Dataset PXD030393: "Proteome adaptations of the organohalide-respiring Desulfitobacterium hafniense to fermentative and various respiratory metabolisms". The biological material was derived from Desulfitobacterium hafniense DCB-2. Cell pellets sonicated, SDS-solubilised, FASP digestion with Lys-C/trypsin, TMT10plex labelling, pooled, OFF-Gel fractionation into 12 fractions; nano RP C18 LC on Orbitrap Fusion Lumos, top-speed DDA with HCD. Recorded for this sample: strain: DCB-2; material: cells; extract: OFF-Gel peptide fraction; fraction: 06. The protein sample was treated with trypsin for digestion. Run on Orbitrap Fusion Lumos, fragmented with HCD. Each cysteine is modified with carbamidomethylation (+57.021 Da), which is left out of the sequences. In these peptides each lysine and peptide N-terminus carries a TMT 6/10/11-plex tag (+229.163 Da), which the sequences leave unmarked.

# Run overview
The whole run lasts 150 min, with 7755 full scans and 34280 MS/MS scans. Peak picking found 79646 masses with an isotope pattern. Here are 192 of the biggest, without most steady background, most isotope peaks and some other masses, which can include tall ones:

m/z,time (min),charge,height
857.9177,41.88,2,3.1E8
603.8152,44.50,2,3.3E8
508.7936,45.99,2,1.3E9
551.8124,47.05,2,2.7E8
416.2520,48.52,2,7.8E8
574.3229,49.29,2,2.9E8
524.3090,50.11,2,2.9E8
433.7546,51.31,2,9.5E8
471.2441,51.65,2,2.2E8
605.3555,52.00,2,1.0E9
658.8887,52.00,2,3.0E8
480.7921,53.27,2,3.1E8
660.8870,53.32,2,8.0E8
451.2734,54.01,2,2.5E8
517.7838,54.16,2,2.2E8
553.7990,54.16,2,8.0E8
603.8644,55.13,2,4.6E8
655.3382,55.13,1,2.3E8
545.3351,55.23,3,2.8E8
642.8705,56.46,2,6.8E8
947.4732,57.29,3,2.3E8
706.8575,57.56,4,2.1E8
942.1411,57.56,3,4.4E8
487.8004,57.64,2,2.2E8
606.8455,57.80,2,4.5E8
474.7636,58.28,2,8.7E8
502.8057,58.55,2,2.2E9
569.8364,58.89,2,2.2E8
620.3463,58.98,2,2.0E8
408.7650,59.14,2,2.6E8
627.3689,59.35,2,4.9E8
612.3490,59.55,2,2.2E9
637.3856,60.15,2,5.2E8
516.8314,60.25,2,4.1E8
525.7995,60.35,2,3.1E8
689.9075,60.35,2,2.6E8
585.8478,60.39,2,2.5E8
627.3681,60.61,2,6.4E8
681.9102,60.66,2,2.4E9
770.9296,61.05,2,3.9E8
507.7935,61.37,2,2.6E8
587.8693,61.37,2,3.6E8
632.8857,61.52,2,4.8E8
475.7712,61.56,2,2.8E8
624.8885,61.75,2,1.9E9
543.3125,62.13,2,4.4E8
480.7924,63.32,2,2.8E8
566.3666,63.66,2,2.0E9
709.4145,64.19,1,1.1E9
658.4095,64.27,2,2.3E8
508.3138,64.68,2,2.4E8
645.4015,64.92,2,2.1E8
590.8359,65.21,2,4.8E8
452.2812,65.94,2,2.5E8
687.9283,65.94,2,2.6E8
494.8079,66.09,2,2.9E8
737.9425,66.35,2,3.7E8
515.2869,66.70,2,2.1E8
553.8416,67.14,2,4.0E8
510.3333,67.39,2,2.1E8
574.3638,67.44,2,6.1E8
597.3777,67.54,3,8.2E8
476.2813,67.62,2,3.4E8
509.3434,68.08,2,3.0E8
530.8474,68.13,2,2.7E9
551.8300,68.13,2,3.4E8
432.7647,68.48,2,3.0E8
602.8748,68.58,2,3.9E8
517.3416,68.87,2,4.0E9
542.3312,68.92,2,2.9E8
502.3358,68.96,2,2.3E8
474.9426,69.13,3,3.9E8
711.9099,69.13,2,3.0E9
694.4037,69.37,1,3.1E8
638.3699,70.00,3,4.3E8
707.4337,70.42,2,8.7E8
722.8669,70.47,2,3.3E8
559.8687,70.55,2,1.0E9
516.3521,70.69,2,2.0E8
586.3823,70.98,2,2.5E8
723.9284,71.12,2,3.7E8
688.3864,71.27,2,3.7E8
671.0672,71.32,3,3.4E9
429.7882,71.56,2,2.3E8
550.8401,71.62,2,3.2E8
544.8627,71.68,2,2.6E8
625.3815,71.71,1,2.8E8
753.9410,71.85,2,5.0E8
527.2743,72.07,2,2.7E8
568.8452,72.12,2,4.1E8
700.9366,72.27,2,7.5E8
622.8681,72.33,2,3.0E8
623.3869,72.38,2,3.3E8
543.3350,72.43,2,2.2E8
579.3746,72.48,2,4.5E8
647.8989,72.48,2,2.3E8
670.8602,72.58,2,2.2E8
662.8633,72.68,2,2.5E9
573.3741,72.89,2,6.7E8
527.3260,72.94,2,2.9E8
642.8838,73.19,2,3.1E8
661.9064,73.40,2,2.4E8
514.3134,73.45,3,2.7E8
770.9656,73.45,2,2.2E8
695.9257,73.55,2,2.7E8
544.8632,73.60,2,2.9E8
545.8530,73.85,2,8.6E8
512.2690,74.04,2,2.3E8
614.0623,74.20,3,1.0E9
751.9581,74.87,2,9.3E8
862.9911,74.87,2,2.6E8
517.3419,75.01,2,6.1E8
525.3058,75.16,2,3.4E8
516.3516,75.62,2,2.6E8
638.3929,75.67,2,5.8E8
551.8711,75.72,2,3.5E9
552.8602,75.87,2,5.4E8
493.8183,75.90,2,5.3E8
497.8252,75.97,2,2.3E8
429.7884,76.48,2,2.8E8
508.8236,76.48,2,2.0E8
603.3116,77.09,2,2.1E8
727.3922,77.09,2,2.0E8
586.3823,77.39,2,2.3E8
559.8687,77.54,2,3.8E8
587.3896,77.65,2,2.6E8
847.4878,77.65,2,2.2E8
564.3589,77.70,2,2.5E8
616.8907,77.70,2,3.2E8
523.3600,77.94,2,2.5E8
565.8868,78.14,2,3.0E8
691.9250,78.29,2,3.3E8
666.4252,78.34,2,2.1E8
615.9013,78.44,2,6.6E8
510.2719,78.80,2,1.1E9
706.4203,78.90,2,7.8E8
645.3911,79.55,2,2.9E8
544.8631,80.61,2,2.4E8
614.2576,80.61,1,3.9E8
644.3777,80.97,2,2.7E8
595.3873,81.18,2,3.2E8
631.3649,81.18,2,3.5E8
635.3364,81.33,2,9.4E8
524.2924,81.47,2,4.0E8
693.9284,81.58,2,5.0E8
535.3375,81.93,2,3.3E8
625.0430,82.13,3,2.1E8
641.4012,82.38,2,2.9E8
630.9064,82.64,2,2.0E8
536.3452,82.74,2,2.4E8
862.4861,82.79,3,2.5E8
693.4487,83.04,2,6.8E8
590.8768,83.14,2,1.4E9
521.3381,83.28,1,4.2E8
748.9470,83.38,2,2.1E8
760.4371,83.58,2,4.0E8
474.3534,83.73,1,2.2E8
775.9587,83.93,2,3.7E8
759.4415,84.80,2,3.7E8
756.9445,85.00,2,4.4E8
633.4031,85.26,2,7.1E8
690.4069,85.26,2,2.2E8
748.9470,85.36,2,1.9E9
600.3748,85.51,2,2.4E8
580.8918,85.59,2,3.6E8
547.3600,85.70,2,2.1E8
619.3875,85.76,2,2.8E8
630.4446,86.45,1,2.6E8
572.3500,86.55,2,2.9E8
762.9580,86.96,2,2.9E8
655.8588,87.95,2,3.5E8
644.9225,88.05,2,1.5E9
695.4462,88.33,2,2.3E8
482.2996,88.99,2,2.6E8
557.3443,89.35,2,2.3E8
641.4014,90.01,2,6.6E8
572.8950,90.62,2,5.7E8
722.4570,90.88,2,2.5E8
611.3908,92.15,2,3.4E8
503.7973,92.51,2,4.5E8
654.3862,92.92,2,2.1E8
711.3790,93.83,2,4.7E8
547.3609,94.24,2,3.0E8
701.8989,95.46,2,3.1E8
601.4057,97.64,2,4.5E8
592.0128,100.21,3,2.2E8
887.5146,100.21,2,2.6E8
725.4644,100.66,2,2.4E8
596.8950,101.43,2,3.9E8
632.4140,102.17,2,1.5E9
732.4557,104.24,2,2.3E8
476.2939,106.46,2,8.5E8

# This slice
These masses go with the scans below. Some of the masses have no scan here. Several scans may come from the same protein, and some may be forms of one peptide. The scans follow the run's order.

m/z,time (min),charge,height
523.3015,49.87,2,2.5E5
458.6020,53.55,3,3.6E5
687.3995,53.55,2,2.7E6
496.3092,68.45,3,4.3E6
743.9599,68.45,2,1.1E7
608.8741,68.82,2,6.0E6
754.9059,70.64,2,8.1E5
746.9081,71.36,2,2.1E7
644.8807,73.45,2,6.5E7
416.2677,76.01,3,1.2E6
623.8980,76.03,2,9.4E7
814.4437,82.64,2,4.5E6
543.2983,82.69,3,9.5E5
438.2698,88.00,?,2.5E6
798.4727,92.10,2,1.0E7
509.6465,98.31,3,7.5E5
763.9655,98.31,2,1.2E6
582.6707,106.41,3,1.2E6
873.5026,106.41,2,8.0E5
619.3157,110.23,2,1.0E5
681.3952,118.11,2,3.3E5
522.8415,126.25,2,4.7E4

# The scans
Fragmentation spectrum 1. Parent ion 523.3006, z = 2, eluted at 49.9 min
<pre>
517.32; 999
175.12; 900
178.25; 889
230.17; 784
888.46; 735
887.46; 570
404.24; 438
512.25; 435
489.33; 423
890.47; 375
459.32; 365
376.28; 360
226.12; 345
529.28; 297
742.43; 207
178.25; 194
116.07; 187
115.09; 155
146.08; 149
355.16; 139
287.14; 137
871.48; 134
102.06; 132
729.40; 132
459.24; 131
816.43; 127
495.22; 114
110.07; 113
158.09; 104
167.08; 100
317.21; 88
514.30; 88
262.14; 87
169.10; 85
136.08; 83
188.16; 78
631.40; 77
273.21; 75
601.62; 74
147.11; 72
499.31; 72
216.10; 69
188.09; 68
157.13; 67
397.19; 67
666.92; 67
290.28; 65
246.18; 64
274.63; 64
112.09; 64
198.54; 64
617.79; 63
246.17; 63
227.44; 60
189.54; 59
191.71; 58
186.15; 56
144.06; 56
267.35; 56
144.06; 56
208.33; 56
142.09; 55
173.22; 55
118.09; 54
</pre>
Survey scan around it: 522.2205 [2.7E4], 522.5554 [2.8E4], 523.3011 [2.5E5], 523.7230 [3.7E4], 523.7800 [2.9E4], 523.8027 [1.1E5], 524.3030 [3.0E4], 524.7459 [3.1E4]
Matched peaks: {"175.12": "y1", "529.28": "y4", "729.40": "y6", "317.21": "b1", "404.24": "b2", "517.32": "b3", "742.43": "b5", "871.48": "b6", "158.09": "y1-17", "287.14": "y2-17", "512.25": "y4-17", "499.31": "b3-18", "489.33": "a3", "514.30": "precursor-18^2+", "355.16": "int. PQE", "102.06": "immonium E", "112.09": "immonium R-17", "230.17": "intact tag"}
Candidates: {"SSLPQER": "90%"}

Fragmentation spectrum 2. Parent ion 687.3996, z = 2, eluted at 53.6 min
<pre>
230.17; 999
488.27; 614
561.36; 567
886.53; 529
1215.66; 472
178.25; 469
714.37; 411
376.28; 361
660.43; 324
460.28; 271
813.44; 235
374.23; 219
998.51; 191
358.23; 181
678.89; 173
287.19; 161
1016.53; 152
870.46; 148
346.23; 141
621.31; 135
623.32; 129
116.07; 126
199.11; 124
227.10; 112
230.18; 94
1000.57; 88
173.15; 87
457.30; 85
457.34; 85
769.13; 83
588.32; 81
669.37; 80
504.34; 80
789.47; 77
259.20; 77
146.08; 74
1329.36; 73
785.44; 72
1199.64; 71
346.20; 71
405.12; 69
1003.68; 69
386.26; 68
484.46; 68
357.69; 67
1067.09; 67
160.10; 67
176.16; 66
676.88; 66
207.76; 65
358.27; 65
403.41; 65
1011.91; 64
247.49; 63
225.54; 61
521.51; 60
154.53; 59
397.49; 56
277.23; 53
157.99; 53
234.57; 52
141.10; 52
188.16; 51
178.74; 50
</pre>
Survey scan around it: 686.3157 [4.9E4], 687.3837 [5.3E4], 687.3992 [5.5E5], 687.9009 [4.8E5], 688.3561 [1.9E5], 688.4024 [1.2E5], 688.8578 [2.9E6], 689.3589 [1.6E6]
Matched peaks: {"376.28": "y1", "504.34": "y2", "561.36": "y3", "660.43": "y4", "789.47": "y5", "886.53": "y6", "1000.57": "y7", "287.19": "b1", "374.23": "b2", "488.27": "b3", "714.37": "b5", "813.44": "b6", "870.46": "b7", "998.51": "b8", "358.27": "y1-18", "259.20": "a1", "346.23": "a2", "460.28": "a3", "785.44": "a6", "678.89": "precursor-17^2+", "199.11": "int. PE-28", "227.10": "int. PE", "230.17": "intact tag"}
Candidates: {"GSNPEVGQK": "99%"}

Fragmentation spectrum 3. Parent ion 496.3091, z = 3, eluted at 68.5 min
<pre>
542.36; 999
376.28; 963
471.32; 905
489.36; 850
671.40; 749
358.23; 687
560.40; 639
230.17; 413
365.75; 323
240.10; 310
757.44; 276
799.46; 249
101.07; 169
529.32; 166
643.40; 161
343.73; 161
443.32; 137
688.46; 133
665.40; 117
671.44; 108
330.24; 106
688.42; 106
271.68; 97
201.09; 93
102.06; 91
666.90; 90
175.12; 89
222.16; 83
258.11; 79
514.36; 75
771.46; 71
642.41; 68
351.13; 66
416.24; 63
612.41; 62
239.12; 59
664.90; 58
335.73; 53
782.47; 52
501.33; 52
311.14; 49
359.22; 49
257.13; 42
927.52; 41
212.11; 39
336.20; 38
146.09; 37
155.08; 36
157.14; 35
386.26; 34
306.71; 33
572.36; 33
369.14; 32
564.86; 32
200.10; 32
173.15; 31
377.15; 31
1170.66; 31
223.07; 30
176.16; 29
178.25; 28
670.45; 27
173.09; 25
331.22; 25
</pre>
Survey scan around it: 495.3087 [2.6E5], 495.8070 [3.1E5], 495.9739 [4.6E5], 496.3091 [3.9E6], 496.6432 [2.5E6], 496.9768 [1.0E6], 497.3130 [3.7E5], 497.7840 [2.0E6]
Matched peaks: {"376.28": "y1", "489.36": "y2", "560.40": "y3", "688.46": "y4", "358.23": "b1", "471.32": "b2", "542.36": "b3", "671.40": "b4", "799.46": "b5", "927.52": "b6", "670.45": "y4-18", "671.44": "y4-17", "330.24": "a1", "443.32": "a2", "514.36": "a3", "643.40": "a4", "771.46": "a5", "173.09": "int. AE-28", "200.10": "int. QA", "201.09": "int. AE", "240.10": "int. EQ-18", "257.13": "int. QQ", "258.11": "int. EQ", "101.07": "immonium Q", "102.06": "immonium E", "230.17": "intact tag"}
Candidates: {"QIAEQQALK": "99%"}

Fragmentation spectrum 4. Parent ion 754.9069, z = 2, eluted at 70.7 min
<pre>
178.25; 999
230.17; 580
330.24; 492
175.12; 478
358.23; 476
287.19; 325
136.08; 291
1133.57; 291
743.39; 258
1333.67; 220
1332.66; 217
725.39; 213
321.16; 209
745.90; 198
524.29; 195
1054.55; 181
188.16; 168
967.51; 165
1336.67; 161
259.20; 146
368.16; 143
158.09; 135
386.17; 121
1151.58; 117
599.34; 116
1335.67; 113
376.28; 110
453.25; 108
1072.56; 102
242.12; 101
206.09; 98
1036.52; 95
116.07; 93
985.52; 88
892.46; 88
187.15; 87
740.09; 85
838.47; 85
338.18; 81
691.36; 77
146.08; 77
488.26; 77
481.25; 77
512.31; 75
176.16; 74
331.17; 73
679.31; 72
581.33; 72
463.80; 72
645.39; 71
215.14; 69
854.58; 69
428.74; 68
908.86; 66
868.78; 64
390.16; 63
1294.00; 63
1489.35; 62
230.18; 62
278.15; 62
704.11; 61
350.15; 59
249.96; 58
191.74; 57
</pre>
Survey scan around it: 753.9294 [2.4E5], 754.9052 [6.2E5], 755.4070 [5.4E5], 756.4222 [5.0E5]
Matched peaks: no assignments
Candidates: no reliable match

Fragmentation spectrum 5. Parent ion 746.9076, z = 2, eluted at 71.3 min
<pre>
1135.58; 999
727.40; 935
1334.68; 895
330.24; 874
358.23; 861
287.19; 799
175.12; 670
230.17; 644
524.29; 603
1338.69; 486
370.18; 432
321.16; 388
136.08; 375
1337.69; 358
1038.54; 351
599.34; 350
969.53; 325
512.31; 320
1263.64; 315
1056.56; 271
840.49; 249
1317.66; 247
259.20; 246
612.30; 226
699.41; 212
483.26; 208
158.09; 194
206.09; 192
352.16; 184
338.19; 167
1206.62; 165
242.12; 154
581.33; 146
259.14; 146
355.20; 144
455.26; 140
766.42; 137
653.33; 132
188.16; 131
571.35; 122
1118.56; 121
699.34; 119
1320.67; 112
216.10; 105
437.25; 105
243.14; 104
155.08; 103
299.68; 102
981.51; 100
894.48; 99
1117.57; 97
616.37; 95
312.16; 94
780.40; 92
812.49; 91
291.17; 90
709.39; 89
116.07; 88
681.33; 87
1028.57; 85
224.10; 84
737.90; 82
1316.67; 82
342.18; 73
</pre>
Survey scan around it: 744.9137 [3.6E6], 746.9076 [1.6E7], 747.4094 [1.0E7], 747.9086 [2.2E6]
Matched peaks: {"175.12": "y1", "338.19": "y2", "437.25": "y3", "524.29": "y4", "653.33": "y5", "766.42": "y6", "894.48": "y7", "981.51": "y8", "1038.54": "y9", "1135.58": "y10", "1206.62": "y11", "287.19": "b1", "358.23": "b2", "512.31": "b4", "599.34": "b5", "727.40": "b6", "840.49": "b7", "969.53": "b8", "1056.56": "b9", "158.09": "y1-17", "321.16": "y2-17", "1117.57": "y10-18", "1118.56": "y10-17", "581.33": "b5-18", "709.39": "b6-18", "259.20": "a1", "330.24": "a2", "571.35": "a5", "699.41": "a6", "812.49": "a7", "1028.57": "a9", "737.90": "precursor-18^2+", "155.08": "int. PG", "216.10": "int. SQ", "224.10": "int. PGS-18", "242.12": "int. PGS", "243.14": "int. LE", "370.18": "int. PGSQ", "483.26": "int. PGSQL", "612.30": "int. PGSQLE", "136.08": "immonium Y", "230.17": "intact tag"}
Candidates: {"GAPGSQLESVYR": "99%"}

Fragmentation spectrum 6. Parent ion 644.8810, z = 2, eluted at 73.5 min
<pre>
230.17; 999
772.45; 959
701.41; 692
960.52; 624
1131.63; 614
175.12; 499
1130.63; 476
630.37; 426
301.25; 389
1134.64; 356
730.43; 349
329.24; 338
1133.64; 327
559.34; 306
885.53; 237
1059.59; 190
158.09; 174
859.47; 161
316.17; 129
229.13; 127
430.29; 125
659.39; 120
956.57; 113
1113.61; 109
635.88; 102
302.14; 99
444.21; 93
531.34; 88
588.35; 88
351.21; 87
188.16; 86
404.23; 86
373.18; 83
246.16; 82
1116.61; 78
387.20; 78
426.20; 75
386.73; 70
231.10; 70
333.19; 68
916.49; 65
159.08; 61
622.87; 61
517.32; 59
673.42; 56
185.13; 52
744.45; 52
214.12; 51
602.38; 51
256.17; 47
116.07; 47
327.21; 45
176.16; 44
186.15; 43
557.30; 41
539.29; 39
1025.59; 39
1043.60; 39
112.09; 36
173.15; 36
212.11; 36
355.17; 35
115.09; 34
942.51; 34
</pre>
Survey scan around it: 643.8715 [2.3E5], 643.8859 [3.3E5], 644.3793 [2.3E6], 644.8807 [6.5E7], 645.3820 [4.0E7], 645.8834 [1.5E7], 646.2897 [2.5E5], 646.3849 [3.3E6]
Matched peaks: {"175.12": "y1", "246.16": "y2", "333.19": "y3", "404.23": "y4", "517.32": "y5", "588.35": "y6", "659.39": "y7", "730.43": "y8", "859.47": "y9", "960.52": "y10", "329.24": "b1", "430.29": "b2", "559.34": "b3", "630.37": "b4", "701.41": "b5", "772.45": "b6", "885.53": "b7", "956.57": "b8", "1043.60": "b9", "158.09": "y1-17", "229.13": "y2-17", "316.17": "y3-17", "387.20": "y4-17", "942.51": "y10-18", "1025.59": "b9-18", "301.25": "a1", "531.34": "a3", "602.38": "a4", "673.42": "a5", "744.45": "a6", "635.88": "precursor-18^2+", "159.08": "int. AS", "185.13": "int. AL", "214.12": "int. AAA", "231.10": "int. TE", "256.17": "int. AAL", "302.14": "int. TEA", "327.21": "int. AAAL", "373.18": "int. TEAA", "112.09": "immonium R-17", "230.17": "intact tag"}
Candidates: {"VTEAAALASAR": "99%"}

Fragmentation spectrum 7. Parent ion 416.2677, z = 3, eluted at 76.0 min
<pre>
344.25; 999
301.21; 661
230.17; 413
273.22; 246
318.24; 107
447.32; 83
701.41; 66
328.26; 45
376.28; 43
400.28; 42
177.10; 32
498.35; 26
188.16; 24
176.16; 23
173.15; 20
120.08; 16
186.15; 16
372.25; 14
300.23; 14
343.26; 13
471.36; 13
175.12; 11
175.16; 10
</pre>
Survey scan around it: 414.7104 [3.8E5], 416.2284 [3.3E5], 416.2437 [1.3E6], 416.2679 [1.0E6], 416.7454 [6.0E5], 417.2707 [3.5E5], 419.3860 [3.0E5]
Matched peaks: {"376.28": "y1", "447.32": "y2", "343.26": "b1", "400.28": "b2", "701.41": "b5", "471.36": "a3", "230.17": "intact tag"}
Candidates: {"LGVSDVAK": "90%"}

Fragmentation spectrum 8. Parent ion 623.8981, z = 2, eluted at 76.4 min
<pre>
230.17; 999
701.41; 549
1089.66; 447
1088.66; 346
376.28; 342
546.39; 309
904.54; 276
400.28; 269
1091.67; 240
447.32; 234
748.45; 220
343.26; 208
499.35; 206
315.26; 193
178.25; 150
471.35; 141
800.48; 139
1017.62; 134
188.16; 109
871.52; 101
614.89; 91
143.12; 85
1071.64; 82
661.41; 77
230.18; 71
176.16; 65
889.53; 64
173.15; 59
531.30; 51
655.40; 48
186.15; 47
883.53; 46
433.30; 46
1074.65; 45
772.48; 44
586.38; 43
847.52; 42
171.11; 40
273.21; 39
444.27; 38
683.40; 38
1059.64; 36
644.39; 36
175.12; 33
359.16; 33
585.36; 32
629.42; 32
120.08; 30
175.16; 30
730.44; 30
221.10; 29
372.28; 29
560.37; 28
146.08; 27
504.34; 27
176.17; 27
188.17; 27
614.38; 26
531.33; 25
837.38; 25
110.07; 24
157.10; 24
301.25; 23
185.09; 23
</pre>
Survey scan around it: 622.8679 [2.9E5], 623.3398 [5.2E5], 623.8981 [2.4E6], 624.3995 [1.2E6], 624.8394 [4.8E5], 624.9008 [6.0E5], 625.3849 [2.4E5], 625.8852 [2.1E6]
Same neutral mass as scan 7, in a different charge state and at about the same time. The peaks in common include that scan's b1, b2, b5, y1 and y2.
Matched peaks: {"376.28": "y1", "447.32": "y2", "546.39": "y3", "661.41": "y4", "748.45": "y5", "847.52": "y6", "904.54": "y7", "343.26": "b1", "400.28": "b2", "499.35": "b3", "586.38": "b4", "701.41": "b5", "800.48": "b6", "871.52": "b7", "644.39": "y4-17", "730.44": "y5-18", "683.40": "b5-18", "315.26": "a1", "372.28": "a2", "471.35": "a3", "772.48": "a6", "614.89": "precursor-18^2+", "143.12": "int. VA-28", "157.10": "int. GV", "171.11": "int. VA", "359.16": "int. GVSD", "230.17": "intact tag"}
Candidates: {"LGVSDVAK": "99%"}

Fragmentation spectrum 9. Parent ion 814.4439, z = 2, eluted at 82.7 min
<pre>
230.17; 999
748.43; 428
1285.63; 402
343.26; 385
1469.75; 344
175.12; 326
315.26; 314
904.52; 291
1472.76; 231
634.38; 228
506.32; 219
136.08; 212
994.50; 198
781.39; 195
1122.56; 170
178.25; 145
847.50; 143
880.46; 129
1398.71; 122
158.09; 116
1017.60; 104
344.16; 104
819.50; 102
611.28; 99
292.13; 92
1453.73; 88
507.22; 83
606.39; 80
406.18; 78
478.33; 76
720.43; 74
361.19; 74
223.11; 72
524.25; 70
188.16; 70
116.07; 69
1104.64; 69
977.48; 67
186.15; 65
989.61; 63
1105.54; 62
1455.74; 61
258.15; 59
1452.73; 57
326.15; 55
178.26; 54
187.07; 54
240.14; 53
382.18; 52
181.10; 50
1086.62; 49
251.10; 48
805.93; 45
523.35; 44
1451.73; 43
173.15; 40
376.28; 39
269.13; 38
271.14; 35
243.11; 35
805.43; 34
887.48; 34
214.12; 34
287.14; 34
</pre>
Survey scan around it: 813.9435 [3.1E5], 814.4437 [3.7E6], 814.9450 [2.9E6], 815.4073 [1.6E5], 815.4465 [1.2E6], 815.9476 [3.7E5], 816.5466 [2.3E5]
Matched peaks: {"175.12": "y1", "361.19": "y3", "524.25": "y4", "611.28": "y5", "781.39": "y7", "880.46": "y8", "994.50": "y9", "1122.56": "y10", "1285.63": "y11", "343.26": "b1", "506.32": "b2", "634.38": "b3", "748.43": "b4", "847.50": "b5", "904.52": "b6", "1017.60": "b7", "1104.64": "b8", "158.09": "y1-17", "287.14": "y2-17", "344.16": "y3-17", "507.22": "y4-17", "977.48": "y9-17", "1105.54": "y10-17", "887.48": "b6-17", "1086.62": "b8-18", "315.26": "a1", "478.33": "a2", "606.39": "a3", "720.43": "a4", "819.50": "a5", "989.61": "a7", "805.43": "precursor-18^2+", "805.93": "precursor-17^2+", "187.07": "int. GE", "214.12": "int. NV", "223.11": "int. SY-28", "240.14": "int. GLS-18", "243.11": "int. QN", "251.10": "int. SY", "258.15": "int. GLS", "271.14": "int. NVG", "292.13": "int. YQ", "406.18": "int. YQN", "136.08": "immonium Y", "230.17": "intact tag"}
Candidates: {"LYQNVGLSYGER": "99%"}

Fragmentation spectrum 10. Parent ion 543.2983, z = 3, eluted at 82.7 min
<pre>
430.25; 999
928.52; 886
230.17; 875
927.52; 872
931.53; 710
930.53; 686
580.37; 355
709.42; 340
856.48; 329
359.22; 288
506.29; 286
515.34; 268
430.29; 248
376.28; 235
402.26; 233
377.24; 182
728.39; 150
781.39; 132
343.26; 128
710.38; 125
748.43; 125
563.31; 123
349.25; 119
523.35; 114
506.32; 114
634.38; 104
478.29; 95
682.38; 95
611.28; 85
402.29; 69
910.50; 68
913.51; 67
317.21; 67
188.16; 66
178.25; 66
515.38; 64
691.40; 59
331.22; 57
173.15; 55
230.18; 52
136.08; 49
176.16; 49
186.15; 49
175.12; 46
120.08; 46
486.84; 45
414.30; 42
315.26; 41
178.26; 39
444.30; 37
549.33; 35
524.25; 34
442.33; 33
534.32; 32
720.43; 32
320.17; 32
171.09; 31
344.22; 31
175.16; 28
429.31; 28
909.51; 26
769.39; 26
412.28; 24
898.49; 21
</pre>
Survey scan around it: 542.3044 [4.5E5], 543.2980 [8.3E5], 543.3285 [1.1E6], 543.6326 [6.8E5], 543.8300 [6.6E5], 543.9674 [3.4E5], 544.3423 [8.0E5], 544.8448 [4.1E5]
Same neutral mass as scan 9, in a different charge state and at about the same time. The peaks in common include scan 9's b1, b2, b3, b4, y1, y4, y5 and y7.
Matched peaks: {"175.12": "y1", "524.25": "y4", "611.28": "y5", "781.39": "y7", "343.26": "b1", "506.32": "b2", "634.38": "b3", "748.43": "b4", "315.26": "a1", "720.43": "a4", "136.08": "immonium Y", "230.17": "intact tag"}
Candidates: {"LYQNVGLSYGER": "90%"}

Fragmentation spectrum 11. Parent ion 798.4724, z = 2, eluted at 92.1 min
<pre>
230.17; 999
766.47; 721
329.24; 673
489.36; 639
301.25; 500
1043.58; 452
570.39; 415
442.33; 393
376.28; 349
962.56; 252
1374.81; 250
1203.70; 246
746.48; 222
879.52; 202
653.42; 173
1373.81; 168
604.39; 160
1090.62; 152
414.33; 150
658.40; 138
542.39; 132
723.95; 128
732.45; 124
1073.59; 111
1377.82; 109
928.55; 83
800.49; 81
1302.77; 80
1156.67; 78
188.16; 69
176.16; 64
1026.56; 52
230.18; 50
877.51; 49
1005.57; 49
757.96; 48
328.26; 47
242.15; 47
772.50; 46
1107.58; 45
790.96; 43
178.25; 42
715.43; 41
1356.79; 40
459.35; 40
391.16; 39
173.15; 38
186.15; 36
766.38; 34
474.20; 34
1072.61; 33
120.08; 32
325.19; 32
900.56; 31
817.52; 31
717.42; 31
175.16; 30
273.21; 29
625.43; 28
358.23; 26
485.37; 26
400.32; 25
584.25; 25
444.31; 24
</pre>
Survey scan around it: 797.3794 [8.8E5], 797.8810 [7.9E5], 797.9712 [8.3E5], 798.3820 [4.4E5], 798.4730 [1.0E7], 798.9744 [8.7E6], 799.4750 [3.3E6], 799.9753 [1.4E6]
Matched peaks: {"376.28": "y1", "489.36": "y2", "604.39": "y3", "732.45": "y4", "879.52": "y5", "1026.56": "y6", "329.24": "b1", "442.33": "b2", "570.39": "b3", "717.42": "b4", "1107.58": "b7", "715.43": "y4-17", "962.56": "y6-64", "1090.62": "y7-64", "1203.70": "y8-64", "653.42": "b4-64", "800.49": "b5-64", "928.55": "b6-64", "1043.58": "b7-64", "1156.67": "b8-64", "301.25": "a1", "414.33": "a2", "542.39": "a3", "766.47": "precursor-64^2+", "242.15": "int. IQ", "391.16": "int. FQD", "120.08": "immonium F", "230.17": "intact tag"}
Candidates: {"VIQM[Oxidation]FQDIK": "99%"}

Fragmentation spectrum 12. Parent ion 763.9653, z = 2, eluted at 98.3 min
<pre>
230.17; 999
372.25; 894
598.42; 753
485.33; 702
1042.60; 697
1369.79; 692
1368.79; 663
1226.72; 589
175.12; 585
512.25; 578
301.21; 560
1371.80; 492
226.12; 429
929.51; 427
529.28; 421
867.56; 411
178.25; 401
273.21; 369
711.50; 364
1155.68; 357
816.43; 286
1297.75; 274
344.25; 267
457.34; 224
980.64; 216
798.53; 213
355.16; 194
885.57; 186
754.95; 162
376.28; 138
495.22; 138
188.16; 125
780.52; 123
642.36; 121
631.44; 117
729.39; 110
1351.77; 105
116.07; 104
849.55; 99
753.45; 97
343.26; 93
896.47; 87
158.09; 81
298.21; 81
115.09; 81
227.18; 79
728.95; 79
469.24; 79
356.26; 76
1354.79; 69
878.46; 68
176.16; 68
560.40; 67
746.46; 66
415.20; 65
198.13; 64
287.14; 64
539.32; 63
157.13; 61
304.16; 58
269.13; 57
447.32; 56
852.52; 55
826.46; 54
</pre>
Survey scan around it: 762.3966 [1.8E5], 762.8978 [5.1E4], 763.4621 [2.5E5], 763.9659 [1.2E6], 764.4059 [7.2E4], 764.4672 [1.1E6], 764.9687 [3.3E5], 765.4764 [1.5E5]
Compared with scan 1, this peptide measures about 481.33 Da heavier. Shared peaks include scan 1's y1, y4 and y6. Moved by the same mass: scan 1's b1 to 798.53 (b6 here), b2 to 885.57 (b7 here).
Matched peaks: {"175.12": "y1", "304.16": "y2", "529.28": "y4", "642.36": "y5", "729.39": "y6", "816.43": "y7", "929.51": "y8", "1042.60": "y9", "1155.68": "y10", "1226.72": "y11", "301.21": "b1", "372.25": "b2", "485.33": "b3", "598.42": "b4", "711.50": "b5", "798.53": "b6", "885.57": "b7", "158.09": "y1-17", "287.14": "y2-17", "415.20": "y3-17", "512.25": "y4-17", "780.52": "b6-18", "867.56": "b7-18", "980.64": "b8-18", "273.21": "a1", "344.25": "a2", "457.34": "a3", "754.95": "precursor-18^2+", "198.13": "int. PQ-28", "226.12": "int. PQ", "227.18": "int. IL", "298.21": "int. AIL", "355.16": "int. PQE", "230.17": "intact tag"}
Candidates: {"AAILLSSLPQER": "99%"}

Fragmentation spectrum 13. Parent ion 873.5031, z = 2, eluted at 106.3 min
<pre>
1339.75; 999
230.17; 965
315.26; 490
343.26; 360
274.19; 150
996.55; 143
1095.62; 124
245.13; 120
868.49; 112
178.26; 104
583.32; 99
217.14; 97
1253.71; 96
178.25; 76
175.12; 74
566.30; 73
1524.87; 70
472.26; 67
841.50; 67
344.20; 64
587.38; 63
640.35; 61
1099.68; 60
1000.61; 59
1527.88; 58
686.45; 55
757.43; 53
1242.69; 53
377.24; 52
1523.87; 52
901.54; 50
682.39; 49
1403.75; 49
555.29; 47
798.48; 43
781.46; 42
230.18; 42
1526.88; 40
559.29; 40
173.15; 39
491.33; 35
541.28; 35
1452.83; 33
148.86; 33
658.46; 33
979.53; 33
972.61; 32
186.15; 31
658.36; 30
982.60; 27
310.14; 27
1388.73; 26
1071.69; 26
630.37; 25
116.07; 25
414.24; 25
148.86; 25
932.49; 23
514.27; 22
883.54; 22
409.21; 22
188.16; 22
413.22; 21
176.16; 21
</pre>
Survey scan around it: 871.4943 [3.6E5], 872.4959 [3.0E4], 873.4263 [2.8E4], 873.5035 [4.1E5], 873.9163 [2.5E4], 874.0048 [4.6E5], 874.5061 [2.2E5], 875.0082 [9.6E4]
Matched peaks: {"175.12": "y1", "274.19": "y2", "932.49": "y8", "1403.75": "y12", "343.26": "b1", "587.38": "b3", "686.45": "b4", "901.54": "b6", "1000.61": "b7", "1099.68": "b8", "583.32": "y5-64", "682.39": "y6-64", "781.46": "y7-64", "868.49": "y8-64", "996.55": "y9-64", "1095.62": "y10-64", "1242.69": "y11-64", "1339.75": "y12-64", "883.54": "b6-18", "982.60": "b7-18", "315.26": "a1", "658.46": "a4", "972.61": "a7", "1071.69": "a8", "841.50": "precursor-64^2+", "344.20": "int. PFV", "414.24": "int. VQSV", "472.26": "int. PFVQ", "559.29": "int. PFVQS", "658.36": "int. PFVQSV", "230.17": "intact tag"}
Candidates: {"IPFVQSVVPM[Oxidation]EVR": "99%"}

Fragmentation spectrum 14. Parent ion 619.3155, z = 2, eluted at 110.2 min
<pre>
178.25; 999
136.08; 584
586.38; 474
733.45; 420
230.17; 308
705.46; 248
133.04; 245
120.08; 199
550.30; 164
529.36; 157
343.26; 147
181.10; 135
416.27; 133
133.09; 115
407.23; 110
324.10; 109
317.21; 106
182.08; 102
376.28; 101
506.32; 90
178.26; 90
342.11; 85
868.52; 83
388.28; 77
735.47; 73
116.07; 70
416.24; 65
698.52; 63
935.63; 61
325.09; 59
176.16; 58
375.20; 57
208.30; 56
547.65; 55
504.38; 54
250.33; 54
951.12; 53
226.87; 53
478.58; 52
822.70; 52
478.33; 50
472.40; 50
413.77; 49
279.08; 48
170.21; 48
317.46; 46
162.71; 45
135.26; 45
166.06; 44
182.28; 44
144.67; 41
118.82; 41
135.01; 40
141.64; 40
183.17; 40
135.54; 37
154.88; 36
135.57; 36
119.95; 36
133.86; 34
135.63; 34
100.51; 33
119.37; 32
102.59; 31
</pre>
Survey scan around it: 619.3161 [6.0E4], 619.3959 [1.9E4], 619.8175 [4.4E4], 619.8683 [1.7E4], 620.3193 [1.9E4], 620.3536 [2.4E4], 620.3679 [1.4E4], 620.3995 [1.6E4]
Matched peaks: {"182.08": "y1", "342.11": "y2", "317.21": "b1", "416.27": "b2", "529.36": "b3", "586.38": "b4", "733.45": "b5", "324.10": "y2-18", "388.28": "a2", "705.46": "a5", "120.08": "immonium F", "133.04": "immonium C(cam)", "136.08": "immonium Y", "230.17": "intact tag"}
Candidates: {"SVLGFYCY": "99%"}

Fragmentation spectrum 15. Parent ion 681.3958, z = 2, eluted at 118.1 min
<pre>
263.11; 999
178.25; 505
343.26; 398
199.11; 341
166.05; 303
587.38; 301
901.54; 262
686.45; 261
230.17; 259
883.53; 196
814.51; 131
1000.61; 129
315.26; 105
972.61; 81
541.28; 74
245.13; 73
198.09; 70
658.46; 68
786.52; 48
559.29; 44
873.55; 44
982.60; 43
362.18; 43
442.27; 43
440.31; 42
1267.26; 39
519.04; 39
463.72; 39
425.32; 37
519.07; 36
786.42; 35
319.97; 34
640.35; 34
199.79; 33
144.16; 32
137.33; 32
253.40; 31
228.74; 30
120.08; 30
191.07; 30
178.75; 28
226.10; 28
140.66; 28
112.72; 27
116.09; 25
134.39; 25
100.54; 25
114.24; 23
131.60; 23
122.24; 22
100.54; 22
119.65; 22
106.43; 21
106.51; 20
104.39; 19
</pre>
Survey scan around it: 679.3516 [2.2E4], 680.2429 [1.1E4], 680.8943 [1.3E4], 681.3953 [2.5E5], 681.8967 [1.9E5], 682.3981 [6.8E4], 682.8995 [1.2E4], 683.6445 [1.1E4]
Relative to scan 13, the neutral mass is about 384.21 Da lighter. Shared peaks include scan 13's b1, b3, b4, b6 and b7.
Matched peaks: {"166.05": "y1", "263.11": "y2", "362.18": "y3", "343.26": "b1", "440.31": "b2", "587.38": "b3", "686.45": "b4", "814.51": "b5", "901.54": "b6", "1000.61": "b7", "199.11": "y2-64", "883.53": "b6-18", "982.60": "b7-18", "315.26": "a1", "658.46": "a4", "786.52": "a5", "873.55": "a6", "972.61": "a7", "245.13": "int. PF", "559.29": "int. PFVQS", "120.08": "immonium F", "230.17": "intact tag"}
Candidates: {"IPFVQSVVPM[Oxidation]": "95%"}

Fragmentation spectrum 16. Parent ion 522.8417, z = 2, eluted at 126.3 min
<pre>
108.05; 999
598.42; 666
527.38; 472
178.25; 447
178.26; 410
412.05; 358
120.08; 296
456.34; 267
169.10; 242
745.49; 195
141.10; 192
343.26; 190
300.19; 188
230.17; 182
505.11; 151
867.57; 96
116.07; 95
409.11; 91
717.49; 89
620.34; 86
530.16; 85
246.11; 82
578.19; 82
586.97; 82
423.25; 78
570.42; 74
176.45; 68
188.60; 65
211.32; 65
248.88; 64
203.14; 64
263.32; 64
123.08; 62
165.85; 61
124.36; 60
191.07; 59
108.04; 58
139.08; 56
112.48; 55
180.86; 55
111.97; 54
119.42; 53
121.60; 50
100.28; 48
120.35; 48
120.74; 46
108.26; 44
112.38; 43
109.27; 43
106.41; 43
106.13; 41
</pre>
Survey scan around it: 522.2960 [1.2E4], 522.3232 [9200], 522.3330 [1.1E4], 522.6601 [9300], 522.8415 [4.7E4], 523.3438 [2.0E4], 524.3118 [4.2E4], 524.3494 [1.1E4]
Matched peaks: {"203.14": "y2", "300.19": "y3", "343.26": "b1", "456.34": "b2", "527.38": "b3", "598.42": "b4", "745.49": "b5", "570.42": "a4", "717.49": "a5", "120.08": "immonium F", "230.17": "intact tag"}
Candidates: {"LIAAFPAL": "99%"}

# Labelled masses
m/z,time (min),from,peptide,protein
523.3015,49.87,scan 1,SSLPQER,Flagellar motor switch protein FliG (B8FTR5)
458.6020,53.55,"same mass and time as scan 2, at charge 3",GSNPEVGQK,Flagellar motor switch protein FliG (B8FTR5)
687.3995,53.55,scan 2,GSNPEVGQK,Flagellar motor switch protein FliG (B8FTR5)
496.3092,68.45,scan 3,QIAEQQALK,Band 7 protein (B8FWZ2)
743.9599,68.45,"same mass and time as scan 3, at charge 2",QIAEQQALK,Band 7 protein (B8FWZ2)
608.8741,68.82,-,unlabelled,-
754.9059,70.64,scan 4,unlabelled,-
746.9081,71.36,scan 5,GAPGSQLESVYR,Cobyrinic acid ac-diamide synthase (B8FXA4)
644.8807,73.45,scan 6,VTEAAALASAR,"Fructose-1,6-bisphosphatase (B8FZ80)"
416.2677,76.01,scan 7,LGVSDVAK,"Fructose-1,6-bisphosphatase (B8FZ80)"
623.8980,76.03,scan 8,LGVSDVAK,"Fructose-1,6-bisphosphatase (B8FZ80)"
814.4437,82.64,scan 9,LYQNVGLSYGER,Band 7 protein (B8FWZ2)
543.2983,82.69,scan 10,LYQNVGLSYGER,Band 7 protein (B8FWZ2)
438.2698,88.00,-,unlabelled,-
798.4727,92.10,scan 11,VIQM[Oxidation]FQDIK,Citrate synthase (B8FY79)
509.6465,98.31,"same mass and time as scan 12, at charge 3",AAILLSSLPQER,Flagellar motor switch protein FliG (B8FTR5)
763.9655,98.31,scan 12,AAILLSSLPQER,Flagellar motor switch protein FliG (B8FTR5)
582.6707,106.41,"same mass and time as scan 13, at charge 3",IPFVQSVVPM[Oxidation]EVR,Band 7 protein (B8FWZ2)
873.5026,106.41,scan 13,IPFVQSVVPM[Oxidation]EVR,Band 7 protein (B8FWZ2)
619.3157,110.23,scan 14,SVLGFYCY,Citrate synthase (B8FY79)
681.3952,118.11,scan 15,IPFVQSVVPM[Oxidation],Band 7 protein (B8FWZ2)
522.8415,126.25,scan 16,LIAAFPAL,Citrate synthase (B8FY79)

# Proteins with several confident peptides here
- Scans 1, 2 and 12: 3 peptides of Flagellar motor switch protein FliG (Dhaf_4149, B8FTR5). These scans cover residues 142-153 and 266-274 of its 334 residues.
- Scans 3, 9, 10, 13 and 15: 4 peptides of Band 7 protein (Dhaf_0815, B8FWZ2). These scans cover residues 67-79, 115-126 and 196-204 of its 278 residues.
- Scans 6, 7 and 8: 2 peptides of Fructose-1,6-bisphosphatase (Dhaf_4837, B8FZ80). These scans cover residues 18-28 and 252-259 of its 330 residues.
- Scans 11, 14 and 16: 3 peptides of Citrate synthase (Dhaf_0903, B8FY79). These scans cover residues 153-160, 179-186 and 289-297 of its 455 residues.